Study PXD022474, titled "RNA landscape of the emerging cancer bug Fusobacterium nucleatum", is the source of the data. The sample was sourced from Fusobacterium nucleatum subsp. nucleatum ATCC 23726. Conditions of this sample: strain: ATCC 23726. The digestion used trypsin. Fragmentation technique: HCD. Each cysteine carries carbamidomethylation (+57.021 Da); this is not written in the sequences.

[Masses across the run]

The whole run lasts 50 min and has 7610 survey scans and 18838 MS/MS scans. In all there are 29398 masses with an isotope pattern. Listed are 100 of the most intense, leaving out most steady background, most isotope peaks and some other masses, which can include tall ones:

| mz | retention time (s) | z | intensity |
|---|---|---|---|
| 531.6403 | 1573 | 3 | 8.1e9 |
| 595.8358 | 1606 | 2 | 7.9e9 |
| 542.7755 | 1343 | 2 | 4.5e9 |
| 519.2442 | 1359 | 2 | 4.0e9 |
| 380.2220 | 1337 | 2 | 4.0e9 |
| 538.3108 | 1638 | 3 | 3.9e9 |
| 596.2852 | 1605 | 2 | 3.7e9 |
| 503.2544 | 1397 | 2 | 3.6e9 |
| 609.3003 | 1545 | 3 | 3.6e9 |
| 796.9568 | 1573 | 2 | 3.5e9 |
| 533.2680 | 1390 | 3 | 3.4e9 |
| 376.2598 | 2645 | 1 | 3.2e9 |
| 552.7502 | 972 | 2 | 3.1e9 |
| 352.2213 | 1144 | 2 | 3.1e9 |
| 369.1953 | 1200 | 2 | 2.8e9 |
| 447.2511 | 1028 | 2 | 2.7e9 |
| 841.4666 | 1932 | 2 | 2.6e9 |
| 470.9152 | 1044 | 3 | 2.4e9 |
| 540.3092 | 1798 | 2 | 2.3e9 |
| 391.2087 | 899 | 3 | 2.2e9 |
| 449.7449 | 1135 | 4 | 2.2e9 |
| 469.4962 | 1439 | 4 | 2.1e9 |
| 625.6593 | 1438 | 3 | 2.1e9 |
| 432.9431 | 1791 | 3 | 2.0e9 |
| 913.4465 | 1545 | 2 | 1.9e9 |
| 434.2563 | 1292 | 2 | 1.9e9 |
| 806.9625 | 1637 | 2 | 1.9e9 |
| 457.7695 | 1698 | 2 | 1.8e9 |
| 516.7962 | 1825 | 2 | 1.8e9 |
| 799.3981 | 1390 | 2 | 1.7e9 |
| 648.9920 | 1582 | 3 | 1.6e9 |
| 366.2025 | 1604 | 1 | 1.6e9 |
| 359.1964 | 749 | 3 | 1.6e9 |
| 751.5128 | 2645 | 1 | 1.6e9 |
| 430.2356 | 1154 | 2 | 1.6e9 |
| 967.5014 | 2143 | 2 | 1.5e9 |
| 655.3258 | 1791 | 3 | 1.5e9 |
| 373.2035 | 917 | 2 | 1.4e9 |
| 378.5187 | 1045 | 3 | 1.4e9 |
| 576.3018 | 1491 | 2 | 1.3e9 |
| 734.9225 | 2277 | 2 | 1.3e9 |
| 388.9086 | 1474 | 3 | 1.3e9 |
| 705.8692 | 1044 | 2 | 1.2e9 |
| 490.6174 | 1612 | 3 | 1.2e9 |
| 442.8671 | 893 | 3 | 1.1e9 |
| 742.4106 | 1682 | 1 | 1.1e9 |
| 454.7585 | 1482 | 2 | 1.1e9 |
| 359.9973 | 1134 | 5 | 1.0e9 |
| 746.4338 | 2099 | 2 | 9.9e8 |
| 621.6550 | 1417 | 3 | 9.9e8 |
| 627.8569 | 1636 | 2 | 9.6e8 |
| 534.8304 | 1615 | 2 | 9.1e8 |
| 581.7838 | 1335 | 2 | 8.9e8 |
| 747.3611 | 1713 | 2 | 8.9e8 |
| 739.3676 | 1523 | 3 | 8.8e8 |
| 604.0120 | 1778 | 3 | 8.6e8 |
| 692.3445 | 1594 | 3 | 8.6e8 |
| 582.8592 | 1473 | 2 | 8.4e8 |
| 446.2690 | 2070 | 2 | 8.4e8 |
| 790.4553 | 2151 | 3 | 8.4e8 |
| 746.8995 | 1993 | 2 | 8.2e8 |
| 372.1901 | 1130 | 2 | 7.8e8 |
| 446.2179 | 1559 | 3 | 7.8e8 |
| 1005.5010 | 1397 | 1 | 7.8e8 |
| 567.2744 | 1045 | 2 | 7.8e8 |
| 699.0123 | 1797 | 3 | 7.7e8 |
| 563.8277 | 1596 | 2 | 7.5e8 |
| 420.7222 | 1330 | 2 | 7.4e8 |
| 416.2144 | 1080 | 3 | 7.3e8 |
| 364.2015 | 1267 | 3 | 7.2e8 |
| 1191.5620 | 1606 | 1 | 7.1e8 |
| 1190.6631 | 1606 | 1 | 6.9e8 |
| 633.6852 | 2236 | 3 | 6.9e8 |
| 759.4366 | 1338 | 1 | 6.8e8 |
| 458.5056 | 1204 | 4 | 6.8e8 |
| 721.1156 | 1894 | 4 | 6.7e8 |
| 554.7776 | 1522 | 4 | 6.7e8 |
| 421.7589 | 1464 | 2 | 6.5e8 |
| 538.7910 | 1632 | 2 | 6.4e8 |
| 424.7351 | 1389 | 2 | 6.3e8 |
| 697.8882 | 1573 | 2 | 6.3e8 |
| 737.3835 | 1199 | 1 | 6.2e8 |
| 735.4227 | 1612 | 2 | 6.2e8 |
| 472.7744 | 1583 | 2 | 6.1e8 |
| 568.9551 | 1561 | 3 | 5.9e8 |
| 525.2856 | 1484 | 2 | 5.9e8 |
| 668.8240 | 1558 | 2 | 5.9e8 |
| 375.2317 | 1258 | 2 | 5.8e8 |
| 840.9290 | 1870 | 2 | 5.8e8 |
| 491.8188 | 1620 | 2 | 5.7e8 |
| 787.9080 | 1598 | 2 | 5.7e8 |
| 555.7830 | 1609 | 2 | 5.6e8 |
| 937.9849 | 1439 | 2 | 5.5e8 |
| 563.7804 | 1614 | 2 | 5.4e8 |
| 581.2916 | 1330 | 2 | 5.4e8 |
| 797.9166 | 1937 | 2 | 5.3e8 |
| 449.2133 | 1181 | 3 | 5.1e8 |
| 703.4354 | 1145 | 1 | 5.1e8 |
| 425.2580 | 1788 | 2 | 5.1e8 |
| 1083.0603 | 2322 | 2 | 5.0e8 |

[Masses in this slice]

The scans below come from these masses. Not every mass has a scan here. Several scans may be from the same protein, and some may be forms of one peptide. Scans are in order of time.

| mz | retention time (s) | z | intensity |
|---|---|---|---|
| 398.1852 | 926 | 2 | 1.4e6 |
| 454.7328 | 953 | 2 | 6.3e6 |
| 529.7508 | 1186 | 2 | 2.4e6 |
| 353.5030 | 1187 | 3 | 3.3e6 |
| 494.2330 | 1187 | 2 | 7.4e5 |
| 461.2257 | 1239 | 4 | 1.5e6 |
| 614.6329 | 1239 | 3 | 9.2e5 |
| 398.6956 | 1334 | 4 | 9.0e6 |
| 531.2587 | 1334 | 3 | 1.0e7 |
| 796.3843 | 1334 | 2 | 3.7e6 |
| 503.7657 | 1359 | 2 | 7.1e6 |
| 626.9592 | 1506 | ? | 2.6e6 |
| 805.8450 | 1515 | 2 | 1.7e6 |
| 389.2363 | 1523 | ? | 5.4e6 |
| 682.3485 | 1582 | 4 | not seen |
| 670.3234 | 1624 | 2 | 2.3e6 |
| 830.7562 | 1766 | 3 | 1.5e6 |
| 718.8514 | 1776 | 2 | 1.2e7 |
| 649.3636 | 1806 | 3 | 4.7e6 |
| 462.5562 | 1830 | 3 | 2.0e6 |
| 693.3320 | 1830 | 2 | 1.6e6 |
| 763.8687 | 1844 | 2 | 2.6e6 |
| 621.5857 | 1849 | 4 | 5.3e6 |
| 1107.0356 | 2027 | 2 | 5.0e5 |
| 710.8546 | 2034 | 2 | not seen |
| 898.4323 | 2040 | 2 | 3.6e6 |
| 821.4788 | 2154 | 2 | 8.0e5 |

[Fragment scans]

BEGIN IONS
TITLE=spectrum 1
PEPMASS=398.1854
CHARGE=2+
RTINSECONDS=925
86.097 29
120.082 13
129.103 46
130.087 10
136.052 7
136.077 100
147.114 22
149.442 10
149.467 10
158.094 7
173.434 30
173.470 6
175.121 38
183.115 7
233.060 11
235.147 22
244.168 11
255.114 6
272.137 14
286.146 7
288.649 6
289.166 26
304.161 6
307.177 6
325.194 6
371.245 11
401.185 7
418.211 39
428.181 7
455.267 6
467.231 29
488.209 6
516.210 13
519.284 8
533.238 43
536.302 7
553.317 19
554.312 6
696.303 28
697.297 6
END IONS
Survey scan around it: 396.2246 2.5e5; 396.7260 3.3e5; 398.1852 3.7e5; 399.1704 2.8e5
Hits: none found

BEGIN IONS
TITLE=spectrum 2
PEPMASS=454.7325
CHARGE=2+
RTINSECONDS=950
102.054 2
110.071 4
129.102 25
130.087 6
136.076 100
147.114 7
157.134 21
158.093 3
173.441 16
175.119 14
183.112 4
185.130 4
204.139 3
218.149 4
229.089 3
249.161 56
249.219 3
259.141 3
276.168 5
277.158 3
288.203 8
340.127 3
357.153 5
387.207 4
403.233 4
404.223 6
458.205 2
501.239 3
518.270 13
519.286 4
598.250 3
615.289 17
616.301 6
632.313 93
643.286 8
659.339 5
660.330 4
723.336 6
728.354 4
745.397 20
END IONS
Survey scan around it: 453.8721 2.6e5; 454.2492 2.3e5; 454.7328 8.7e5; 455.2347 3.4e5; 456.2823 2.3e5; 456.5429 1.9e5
Hits: {"YINNQTR": "confident"}
Peaks accounted for: 175.12 = y1+ +R | 276.17 = y2+ +T | 404.22 = y3+ +Q | 518.27 = y4+ +N | 632.31 = y5+ +N | 745.40 = y6+ +I | 277.16 = b2+ +YI | 158.09 = y1-NH3+ | 501.24 = y4-NH3+ | 259.14 = b2-H2O+ | 615.29 = b5-H2O+ | 249.16 = a2+ | 357.15 = internal-NNQ | 136.08 = Imm-Y

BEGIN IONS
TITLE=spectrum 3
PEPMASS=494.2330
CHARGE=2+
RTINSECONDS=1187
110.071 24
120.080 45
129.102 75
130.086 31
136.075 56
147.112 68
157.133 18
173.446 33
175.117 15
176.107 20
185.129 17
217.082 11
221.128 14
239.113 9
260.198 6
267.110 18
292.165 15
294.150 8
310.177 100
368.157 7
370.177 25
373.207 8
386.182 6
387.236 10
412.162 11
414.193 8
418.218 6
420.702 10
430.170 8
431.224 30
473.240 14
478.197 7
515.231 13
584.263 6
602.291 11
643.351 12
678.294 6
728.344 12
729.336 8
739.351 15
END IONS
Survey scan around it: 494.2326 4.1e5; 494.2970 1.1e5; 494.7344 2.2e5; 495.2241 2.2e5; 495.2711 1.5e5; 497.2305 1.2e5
Hits: {"FTHEYYK": "confident"}
Peaks accounted for: 147.11 = y1+ +K | 310.18 = y2+ +Y | 473.24 = y3+ +Y | 602.29 = y4+ +E | 739.35 = y5+ +H | 370.18 = y5++ | 420.70 = y6++ +T | 386.18 = b3+ +FTH | 515.23 = b4+ +E | 678.29 = b5+ +Y | 129.10 = y1-H2O+ | 130.09 = y1-NH3+ | 292.17 = y2-H2O+ | 584.26 = y4-H2O+ | 221.13 = a2+ | 267.11 = internal-HE | 368.16 = internal-THE | 110.07 = Imm-H | 120.08 = Imm-F | 136.08 = Imm-Y

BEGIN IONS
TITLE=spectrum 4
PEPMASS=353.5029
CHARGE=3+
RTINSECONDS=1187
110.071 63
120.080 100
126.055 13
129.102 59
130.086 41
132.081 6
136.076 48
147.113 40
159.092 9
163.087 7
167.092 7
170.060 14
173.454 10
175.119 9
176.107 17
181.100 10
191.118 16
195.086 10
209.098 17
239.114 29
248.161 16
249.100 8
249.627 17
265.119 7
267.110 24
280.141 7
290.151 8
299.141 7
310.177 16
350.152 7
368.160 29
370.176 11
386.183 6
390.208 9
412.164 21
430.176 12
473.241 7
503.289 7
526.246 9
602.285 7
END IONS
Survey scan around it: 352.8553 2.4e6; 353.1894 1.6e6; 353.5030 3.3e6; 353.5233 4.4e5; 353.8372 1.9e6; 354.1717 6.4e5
Relative to scan 3, the neutral mass is about 71.04 Da heavier. The two peak together, so the shorter may have broken off the longer in the ion source. The peaks in common include scan 3's y1+, y2+, y3+, y4+ and y5++.
Hits: {"AFTHEYYK": "confident"}
Peaks accounted for: 147.11 = y1+ +K | 310.18 = y2+ +Y | 473.24 = y3+ +Y | 602.29 = y4+ +E | 370.18 = y5++ +H | 129.10 = y1-H2O+ | 130.09 = y1-NH3+ | 191.12 = a2+ | 239.11 = internal-TH | 249.10 = internal-HE-H2O | 267.11 = internal-HE | 368.16 = internal-THE | 386.18 = internal-FTH | 412.16 = internal-HEY-H2O | 430.18 = internal-HEY | 110.07 = Imm-H | 120.08 = Imm-F | 136.08 = Imm-Y

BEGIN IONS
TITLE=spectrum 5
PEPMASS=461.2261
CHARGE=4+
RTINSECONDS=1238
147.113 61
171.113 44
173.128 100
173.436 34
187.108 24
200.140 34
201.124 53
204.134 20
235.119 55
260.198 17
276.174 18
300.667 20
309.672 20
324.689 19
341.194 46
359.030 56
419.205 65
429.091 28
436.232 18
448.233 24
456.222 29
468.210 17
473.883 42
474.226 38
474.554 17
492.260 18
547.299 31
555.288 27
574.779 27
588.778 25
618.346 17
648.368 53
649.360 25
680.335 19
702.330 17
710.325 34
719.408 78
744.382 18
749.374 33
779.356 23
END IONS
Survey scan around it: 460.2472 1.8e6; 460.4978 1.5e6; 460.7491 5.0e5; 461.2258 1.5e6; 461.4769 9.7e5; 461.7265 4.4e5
Hits: {"RFDKAEEYHQDYLK": "confident"}
Peaks accounted for: 147.11 = y1+ +K | 260.20 = y2+ +L | 419.21 = b3+ +RFD | 547.30 = b4+ +K | 618.35 = b5+ +A | 309.67 = b5++ | 588.78 = b9++ | 710.33 = b11++ +QD | 473.88 = b11+++ | 300.67 = b5-H2O++

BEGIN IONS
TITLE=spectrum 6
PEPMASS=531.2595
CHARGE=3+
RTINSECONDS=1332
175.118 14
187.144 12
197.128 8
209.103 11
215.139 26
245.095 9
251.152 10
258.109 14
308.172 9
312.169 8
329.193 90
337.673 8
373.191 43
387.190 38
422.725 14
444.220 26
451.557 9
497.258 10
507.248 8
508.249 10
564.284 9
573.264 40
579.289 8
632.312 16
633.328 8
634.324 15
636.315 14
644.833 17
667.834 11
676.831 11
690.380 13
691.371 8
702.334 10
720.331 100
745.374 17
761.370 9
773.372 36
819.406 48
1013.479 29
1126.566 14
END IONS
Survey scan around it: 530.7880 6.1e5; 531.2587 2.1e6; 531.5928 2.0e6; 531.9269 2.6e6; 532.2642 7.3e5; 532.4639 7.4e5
Hits: {"AGEAHLGHVFEDGPR": "confident"}
Peaks accounted for: 175.12 = y1+ +R | 329.19 = y3+ +GP | 444.22 = y4+ +D | 573.26 = y5+ +E | 720.33 = y6+ +F | 819.41 = y7+ +V | 1013.48 = y9+ +GH | 507.25 = y9++ | 1126.57 = y10+ +L | 632.31 = y11++ +H | 667.83 = y12++ +A | 258.11 = b3+ +AGE | 579.29 = b6+ +AHL | 636.32 = b7+ +G | 773.37 = b8+ +H | 387.19 = b8++ | 312.17 = y3-NH3+ | 745.37 = a8+ | 209.10 = internal-AH | 251.15 = internal-HL | 308.17 = internal-HLG

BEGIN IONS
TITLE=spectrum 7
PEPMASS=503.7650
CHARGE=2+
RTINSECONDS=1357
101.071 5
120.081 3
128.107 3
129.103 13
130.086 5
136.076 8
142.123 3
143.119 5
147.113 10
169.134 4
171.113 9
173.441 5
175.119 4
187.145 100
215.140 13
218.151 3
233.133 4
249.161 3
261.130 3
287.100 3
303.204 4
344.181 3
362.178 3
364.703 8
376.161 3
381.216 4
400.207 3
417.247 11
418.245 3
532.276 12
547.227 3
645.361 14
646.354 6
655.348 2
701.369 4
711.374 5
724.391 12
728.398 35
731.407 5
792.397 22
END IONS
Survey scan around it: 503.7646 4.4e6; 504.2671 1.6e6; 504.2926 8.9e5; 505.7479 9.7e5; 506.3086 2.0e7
Hits: {"TIM[+15.9949]IDNGVK": "confident"}
Peaks accounted for: 147.11 = y1+ +K | 303.20 = y3+ +GV | 417.25 = y4+ +N | 532.28 = y5+ +D | 645.36 = y6+ +I | 792.40 = y7+ +M[+15.9949] | 215.14 = b2+ +TI | 362.18 = b3+ +M[+15.9949] | 129.10 = y1-H2O+ | 130.09 = y1-NH3+ | 728.40 = y7-CH4SO+ | 187.15 = a2+ | 233.13 = internal-IM[+15.9949]-CO | 261.13 = internal-IM[+15.9949] | 287.10 = internal-DNG

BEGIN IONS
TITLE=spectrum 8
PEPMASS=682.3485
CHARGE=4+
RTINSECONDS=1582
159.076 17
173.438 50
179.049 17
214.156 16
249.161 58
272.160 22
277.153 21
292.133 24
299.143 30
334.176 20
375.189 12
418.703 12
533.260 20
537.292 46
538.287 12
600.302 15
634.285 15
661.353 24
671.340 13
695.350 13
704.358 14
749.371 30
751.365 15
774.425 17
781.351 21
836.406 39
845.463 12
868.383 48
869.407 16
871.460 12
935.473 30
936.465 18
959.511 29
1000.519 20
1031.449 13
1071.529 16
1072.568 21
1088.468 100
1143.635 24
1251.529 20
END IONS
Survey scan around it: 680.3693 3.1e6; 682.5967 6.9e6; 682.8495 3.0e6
Hits: {"TGIYYQNEEDKQIALNAIKEEQK isolated at M+1": "probable"}
Peaks accounted for: 533.26 = y4+ | 661.35 = y5+ +K | 774.43 = y6+ +I | 845.46 = y7+ +A | 959.51 = y8+ +N | 1143.64 = y10+ +AL | 1000.52 = y17++ | 159.08 = b2+ +TG | 272.16 = b3+ +I

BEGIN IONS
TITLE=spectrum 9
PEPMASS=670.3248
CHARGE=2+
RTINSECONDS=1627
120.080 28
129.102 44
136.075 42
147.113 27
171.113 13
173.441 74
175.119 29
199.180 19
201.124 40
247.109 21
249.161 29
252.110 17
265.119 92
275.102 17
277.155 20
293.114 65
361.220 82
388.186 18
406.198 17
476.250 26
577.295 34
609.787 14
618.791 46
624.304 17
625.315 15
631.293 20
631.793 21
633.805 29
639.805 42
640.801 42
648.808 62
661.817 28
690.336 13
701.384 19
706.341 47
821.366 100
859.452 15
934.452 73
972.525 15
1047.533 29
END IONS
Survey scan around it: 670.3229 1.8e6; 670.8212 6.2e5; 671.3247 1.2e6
Hits: {"EYLLDETN[+0.9840]SVR": "confident"}
Peaks accounted for: 175.12 = y1+ +R | 361.22 = y3+ +SV | 476.25 = y4+ +N[+0.9840] | 577.30 = y5+ +T | 706.34 = y6+ +E | 821.37 = y7+ +D | 934.45 = y8+ +L | 1047.53 = y9+ +L | 293.11 = b2+ +EY | 406.20 = b3+ +L | 275.10 = b2-H2O+ | 388.19 = b3-H2O+ | 265.12 = a2+ | 661.82 = precursor-NH3++ | 249.16 = internal-YL-CO | 277.16 = internal-YL | 136.08 = Imm-Y

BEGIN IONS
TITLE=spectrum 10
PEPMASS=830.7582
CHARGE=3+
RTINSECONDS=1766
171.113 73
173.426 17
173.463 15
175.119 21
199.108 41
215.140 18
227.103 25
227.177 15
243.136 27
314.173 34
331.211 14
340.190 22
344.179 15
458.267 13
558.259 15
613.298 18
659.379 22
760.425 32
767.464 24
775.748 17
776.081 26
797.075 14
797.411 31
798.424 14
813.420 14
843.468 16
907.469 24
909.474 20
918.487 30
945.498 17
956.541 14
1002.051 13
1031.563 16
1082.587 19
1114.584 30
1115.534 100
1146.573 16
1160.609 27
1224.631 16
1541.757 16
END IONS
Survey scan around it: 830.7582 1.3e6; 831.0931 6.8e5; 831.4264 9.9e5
Hits: {"TPPELASDIVDKGM[+15.9949]IM[+15.9949]TGGGSLIR": "probable"}
Peaks accounted for: 175.12 = y1+ +R | 659.38 = y7+ | 760.43 = y8+ +T | 907.47 = y9+ +M[+15.9949] | 1224.63 = y12+ +GM[+15.9949]I | 1146.57 = y22++ | 797.08 = y23+++ +P | 199.11 = b2+ +TP | 843.47 = y9-CH4SO+ | 1160.61 = y12-CH4SO+ | 1114.58 = y22-CH4SO++ | 171.11 = a2+ | 314.17 = internal-ELA | 340.19 = internal-PEL | 797.41 = y23+++ 13C

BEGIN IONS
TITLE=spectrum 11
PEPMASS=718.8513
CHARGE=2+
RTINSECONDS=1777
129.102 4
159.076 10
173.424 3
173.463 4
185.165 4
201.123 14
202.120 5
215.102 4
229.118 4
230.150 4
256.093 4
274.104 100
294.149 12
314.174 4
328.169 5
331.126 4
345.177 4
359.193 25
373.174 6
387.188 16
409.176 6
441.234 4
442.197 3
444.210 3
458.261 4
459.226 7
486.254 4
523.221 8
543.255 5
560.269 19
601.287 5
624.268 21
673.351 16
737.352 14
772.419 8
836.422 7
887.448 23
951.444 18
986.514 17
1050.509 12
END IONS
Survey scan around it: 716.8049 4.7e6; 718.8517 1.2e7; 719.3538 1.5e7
Hits: {"TGDIVDVITNDM[+15.9949]K": "confident"}
Peaks accounted for: 294.15 = y2+ +M[+15.9949]K | 409.18 = y3+ +D | 523.22 = y4+ +N | 624.27 = y5+ +T | 737.35 = y6+ +I | 836.42 = y7+ +V | 951.44 = y8+ +D | 1050.51 = y9+ +V | 159.08 = b2+ +TG | 274.10 = b3+ +D | 387.19 = b4+ +I | 486.25 = b5+ +V | 601.29 = b6+ +D | 129.10 = y1-H2O+ | 230.15 = y2-CH4SO+ | 345.18 = y3-CH4SO+ | 560.27 = y5-CH4SO+ | 673.35 = y6-CH4SO+ | 772.42 = y7-CH4SO+ | 887.45 = y8-CH4SO+ | 986.51 = y9-CH4SO+ | 256.09 = b3-H2O+ | 359.19 = a4+ | 458.26 = a5+ | 201.12 = internal-DI-CO | 215.10 = internal-VD | 229.12 = internal-DI | 314.17 = internal-VDV | 331.13 = internal-TND | 444.21 = internal-ITND

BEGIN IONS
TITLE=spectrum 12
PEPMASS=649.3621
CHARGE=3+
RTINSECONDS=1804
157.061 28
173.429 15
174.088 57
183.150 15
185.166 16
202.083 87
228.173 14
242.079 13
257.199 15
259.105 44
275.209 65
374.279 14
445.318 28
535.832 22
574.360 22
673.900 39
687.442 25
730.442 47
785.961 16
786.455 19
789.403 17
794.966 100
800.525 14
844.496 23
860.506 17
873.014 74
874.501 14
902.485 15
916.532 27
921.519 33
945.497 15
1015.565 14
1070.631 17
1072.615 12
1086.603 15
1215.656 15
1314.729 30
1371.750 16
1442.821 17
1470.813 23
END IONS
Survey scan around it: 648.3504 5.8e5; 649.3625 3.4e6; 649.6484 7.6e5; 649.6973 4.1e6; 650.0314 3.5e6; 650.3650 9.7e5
Hits: {"NSGVEIFRQDIIEAVKK": "confident"}
Peaks accounted for: 275.21 = y2+ +KK | 374.28 = y3+ +V | 445.32 = y4+ +A | 574.36 = y5+ +E | 687.44 = y6+ +I | 800.53 = y7+ +I | 673.90 = y11++ | 730.44 = y12++ +I | 794.97 = y13++ +E | 844.50 = y14++ +V | 873.01 = y15++ +G | 916.53 = y16++ +S | 202.08 = b2+ +NS | 259.11 = b3+ +G | 257.20 = y2-H2O+ | 1442.82 = y12-NH3+ | 785.96 = y13-H2O++ | 786.46 = y13-NH3++ | 242.08 = b3-NH3+ | 174.09 = a2+ | 228.17 = internal-VK

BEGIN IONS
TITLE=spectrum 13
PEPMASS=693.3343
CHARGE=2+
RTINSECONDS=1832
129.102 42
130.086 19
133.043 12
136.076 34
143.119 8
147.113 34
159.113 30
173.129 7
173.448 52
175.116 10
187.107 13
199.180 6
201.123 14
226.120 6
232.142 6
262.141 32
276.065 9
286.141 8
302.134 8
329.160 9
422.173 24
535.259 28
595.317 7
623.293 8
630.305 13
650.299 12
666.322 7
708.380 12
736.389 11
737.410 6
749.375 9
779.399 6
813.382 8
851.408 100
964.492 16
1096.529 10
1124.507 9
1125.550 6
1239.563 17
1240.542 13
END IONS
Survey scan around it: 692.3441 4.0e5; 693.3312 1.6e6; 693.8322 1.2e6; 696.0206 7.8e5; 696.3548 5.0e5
Hits: {"GRDFFLDLCDK": "probable"}
Peaks accounted for: 147.11 = y1+ +K | 262.14 = y2+ +D | 422.17 = y3+ +C | 535.26 = y4+ +L | 329.16 = b3+ +GRD | 623.29 = b5+ +FF | 736.39 = b6+ +L | 851.41 = b7+ +D | 964.49 = b8+ +L | 1124.51 = b9+ +C | 1239.56 = b10+ +D | 129.10 = y1-H2O+ | 130.09 = y1-NH3+ | 1096.53 = a9+ | 276.07 = internal-CD | 133.04 = Imm-C(cam)

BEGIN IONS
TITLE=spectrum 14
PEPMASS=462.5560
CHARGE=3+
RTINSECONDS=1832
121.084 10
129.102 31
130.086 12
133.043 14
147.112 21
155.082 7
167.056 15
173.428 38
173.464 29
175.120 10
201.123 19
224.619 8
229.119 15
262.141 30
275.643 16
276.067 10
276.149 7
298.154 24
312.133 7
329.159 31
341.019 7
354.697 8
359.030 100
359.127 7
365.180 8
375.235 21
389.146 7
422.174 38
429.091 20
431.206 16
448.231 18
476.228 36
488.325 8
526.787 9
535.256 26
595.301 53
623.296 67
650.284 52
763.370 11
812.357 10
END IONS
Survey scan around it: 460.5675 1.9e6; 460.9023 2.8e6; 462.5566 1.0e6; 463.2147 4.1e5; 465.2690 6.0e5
Same neutral mass as scan 13, at another charge and at about the same time. Shared peaks include that scan's b3+, b5+, y1+, y2+, y3+ and y4+.
Hits: {"GRDFFLDLCDK": "confident"}
Peaks accounted for: 147.11 = y1+ +K | 262.14 = y2+ +D | 422.17 = y3+ +C | 535.26 = y4+ +L | 650.28 = y5+ +D | 763.37 = y6+ +L | 329.16 = b3+ +GRD | 476.23 = b4+ +F | 623.30 = b5+ +F | 129.10 = y1-H2O+ | 130.09 = y1-NH3+ | 312.13 = b3-NH3+ | 448.23 = a4+ | 595.30 = a5+ | 133.04 = Imm-C(cam)

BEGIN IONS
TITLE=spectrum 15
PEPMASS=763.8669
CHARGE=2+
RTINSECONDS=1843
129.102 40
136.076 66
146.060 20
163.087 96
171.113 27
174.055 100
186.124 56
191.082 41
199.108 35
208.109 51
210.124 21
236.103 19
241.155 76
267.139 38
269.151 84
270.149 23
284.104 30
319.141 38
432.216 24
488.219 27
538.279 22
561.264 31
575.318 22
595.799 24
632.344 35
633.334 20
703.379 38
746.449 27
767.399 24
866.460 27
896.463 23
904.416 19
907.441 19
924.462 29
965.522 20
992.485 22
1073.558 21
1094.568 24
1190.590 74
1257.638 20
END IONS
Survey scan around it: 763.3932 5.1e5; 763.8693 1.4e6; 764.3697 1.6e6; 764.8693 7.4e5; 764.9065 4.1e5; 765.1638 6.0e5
Hits: unidentified

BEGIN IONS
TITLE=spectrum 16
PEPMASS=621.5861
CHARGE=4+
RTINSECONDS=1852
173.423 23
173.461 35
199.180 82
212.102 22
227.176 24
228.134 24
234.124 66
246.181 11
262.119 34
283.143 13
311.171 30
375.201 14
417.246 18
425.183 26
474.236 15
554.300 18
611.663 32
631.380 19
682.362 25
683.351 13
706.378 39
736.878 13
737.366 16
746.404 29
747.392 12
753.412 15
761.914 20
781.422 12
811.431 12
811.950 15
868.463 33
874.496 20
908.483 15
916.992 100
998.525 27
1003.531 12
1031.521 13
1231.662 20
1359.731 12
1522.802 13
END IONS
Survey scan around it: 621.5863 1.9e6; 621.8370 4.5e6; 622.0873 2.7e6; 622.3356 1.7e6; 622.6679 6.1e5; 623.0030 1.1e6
Hits: {"ILNFYPNVYKDEIKDTIGNVK": "confident"}
Peaks accounted for: 246.18 = y2+ +VK | 417.25 = y4+ +GN | 631.38 = y6+ +TI | 746.40 = y7+ +D | 874.50 = y8+ +K | 1231.66 = y11+ +DEI | 1359.73 = y12+ +K | 1522.80 = y13+ +Y | 761.91 = y13++ | 811.43 = y14++ +V | 868.46 = y15++ +N | 916.99 = y16++ +P | 611.66 = y16+++ | 998.53 = y17++ +Y | 227.18 = b2+ +IL | 908.48 = y16-NH3++ | 199.18 = a2+ | 212.10 = internal-PN | 228.13 = internal-LN | 234.12 = internal-NF-CO | 262.12 = internal-NF | 311.17 = internal-PNV | 375.20 = internal-LNF | 425.18 = internal-NFY | 474.24 = internal-YPNV

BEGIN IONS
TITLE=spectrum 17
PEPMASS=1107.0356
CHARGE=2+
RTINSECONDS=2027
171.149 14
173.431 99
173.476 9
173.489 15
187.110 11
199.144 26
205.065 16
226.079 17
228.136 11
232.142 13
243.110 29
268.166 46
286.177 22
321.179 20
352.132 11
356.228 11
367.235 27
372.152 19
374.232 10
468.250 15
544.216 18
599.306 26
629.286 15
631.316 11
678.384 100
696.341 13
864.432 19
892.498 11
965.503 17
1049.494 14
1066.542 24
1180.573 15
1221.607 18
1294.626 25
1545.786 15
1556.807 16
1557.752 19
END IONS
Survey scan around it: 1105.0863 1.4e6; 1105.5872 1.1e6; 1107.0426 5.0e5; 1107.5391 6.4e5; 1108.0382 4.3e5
Hits: {"NQEDGIYVDITTGEPLFSSK": "probable"}
Peaks accounted for: 321.18 = y3+ +SSK | 468.25 = y4+ +F | 678.38 = y6+ +PL | 864.43 = y8+ +GE | 965.50 = y9+ +T | 1066.54 = y10+ +T | 1556.81 = y14+ | 243.11 = b2+ +NQ | 372.15 = b3+ +E | 226.08 = b2-NH3+

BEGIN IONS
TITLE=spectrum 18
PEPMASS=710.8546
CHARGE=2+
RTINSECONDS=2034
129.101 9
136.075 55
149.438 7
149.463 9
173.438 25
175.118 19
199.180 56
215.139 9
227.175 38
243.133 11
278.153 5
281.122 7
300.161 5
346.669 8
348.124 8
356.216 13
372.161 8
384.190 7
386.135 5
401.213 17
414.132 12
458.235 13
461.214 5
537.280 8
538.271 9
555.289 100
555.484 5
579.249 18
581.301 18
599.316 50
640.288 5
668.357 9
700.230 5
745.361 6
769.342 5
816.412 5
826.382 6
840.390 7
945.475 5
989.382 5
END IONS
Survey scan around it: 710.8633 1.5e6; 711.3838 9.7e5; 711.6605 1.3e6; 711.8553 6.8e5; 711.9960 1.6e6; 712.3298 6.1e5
Hits: no confident match

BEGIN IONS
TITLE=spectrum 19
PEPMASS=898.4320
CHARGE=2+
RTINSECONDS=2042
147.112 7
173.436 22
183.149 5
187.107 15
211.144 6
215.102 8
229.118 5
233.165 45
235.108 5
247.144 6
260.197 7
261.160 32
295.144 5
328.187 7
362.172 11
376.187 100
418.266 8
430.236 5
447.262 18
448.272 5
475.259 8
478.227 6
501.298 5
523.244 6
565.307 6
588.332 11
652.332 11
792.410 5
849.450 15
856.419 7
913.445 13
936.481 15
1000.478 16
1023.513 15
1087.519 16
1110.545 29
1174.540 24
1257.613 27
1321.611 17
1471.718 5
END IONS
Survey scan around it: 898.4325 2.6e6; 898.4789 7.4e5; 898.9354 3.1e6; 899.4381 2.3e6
Hits: {"FLDVFSSSGGFSM[+15.9949]SALK": "confident"}
Peaks accounted for: 147.11 = y1+ +K | 260.20 = y2+ +L | 418.27 = y4+ +SA | 565.31 = y5+ +M[+15.9949] | 652.33 = y6+ +S | 856.42 = y8+ +GF | 913.45 = y9+ +G | 1000.48 = y10+ +S | 1087.52 = y11+ +S | 1174.54 = y12+ +S | 1321.61 = y13+ +F | 261.16 = b2+ +FL | 376.19 = b3+ +D | 475.26 = b4+ +V | 588.33 = y6-CH4SO+ | 849.45 = y9-CH4SO+ | 936.48 = y10-CH4SO+ | 1023.51 = y11-CH4SO+ | 1110.55 = y12-CH4SO+ | 1257.61 = y13-CH4SO+ | 233.17 = a2+ | 447.26 = a4+ | 187.11 = internal-DV-CO | 215.10 = internal-DV | 229.12 = internal-LD | 235.11 = internal-FS | 247.14 = internal-VF | 328.19 = internal-LDV | 362.17 = internal-DVF

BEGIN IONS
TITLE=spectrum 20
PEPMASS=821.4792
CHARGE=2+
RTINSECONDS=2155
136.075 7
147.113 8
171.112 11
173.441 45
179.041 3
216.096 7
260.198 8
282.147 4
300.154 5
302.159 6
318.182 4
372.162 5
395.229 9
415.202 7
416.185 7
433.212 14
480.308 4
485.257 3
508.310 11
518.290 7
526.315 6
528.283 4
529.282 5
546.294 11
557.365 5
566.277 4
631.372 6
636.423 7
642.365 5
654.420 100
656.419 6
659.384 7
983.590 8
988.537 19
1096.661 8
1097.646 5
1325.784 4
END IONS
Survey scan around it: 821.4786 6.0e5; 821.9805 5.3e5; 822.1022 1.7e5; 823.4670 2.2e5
Hits: {"[+42.0106]-KFDIITLDPPSLIK": "probable"}
Peaks accounted for: 147.11 = y1+ +K | 260.20 = y2+ +I | 557.37 = y5+ +PSL | 654.42 = y6+ +P | 983.59 = y9+ +TLD | 1096.66 = y10+ +I | 171.11 = b1+ +[+42.0106]-K | 318.18 = b2+ +F | 433.21 = b3+ +D | 546.29 = b4+ +I | 659.38 = b5+ +I | 988.54 = b8+ +TLD | 415.20 = b3-H2O+ | 416.19 = b3-NH3+ | 528.28 = b4-H2O+ | 282.15 = internal-PPS | 395.23 = internal-PPSL | 508.31 = internal-PPSLI

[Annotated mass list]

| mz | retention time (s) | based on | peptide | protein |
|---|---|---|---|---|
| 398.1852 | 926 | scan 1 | not assigned | - |
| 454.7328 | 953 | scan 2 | YINNQTR | Met-10+ like-protein (D5RAD3) |
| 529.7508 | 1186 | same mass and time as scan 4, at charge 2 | AFTHEYYK | msrB |
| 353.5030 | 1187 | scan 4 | AFTHEYYK | msrB |
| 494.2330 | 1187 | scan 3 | FTHEYYK | msrB |
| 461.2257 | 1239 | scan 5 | RFDKAEEYHQDYLK | msrB |
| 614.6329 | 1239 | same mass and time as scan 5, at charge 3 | RFDKAEEYHQDYLK | msrB |
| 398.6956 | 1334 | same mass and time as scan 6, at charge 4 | AGEAHLGHVFEDGPR | msrB |
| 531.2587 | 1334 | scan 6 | AGEAHLGHVFEDGPR | msrB |
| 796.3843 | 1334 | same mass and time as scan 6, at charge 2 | AGEAHLGHVFEDGPR | msrB |
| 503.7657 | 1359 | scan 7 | TIM[+15.9949]IDNGVK | Met-10+ like-protein (D5RAD3) |
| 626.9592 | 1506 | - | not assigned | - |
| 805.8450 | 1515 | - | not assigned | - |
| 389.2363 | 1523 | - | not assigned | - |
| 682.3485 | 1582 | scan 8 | TGIYYQNEEDKQIALNAIKEEQK isolated at M+1 | msrB |
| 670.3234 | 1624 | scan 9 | EYLLDETN[+0.9840]SVR | Met-10+ like-protein (D5RAD3) |
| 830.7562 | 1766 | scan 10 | TPPELASDIVDKGM[+15.9949]IM[+15.9949]TGGGSLIR | ppx2 |
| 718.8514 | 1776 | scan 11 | TGDIVDVITNDM[+15.9949]K | Met-10+ like-protein (D5RAD3) |
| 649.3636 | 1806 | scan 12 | NSGVEIFRQDIIEAVKK | Met-10+ like-protein (D5RAD3) |
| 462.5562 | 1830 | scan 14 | GRDFFLDLCDK | Met-10+ like-protein (D5RAD3) |
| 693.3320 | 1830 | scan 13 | GRDFFLDLCDK | Met-10+ like-protein (D5RAD3) |
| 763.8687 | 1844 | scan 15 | not assigned | - |
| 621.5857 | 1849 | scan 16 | ILNFYPNVYKDEIKDTIGNVK | Met-10+ like-protein (D5RAD3) |
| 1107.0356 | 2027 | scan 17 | NQEDGIYVDITTGEPLFSSK | msrB |
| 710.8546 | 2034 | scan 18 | not assigned | - |
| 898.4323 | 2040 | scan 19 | FLDVFSSSGGFSM[+15.9949]SALK | Met-10+ like-protein (D5RAD3) |
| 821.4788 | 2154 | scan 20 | [+42.0106]-KFDIITLDPPSLIK | Met-10+ like-protein (D5RAD3) |

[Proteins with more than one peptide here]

- Scans 2, 7, 9, 11, 12, 13, 14, 16, 19 and 20: 9 peptides of Met-10+ like-protein (HMPREF0397_0168, D5RAD3). These scans cover residues 14-47, 89-99, 126-142, 178-186, 213-236, 288-301 and 309-319 of its 393 residues.
- Scans 3, 4, 5, 6, 8 and 17: 6 peptides of Multifunctional fusion protein (msrB, D5RDT2). These scans cover residues 276-298, 313-326, 378-405 and 445-459 of its 494 residues.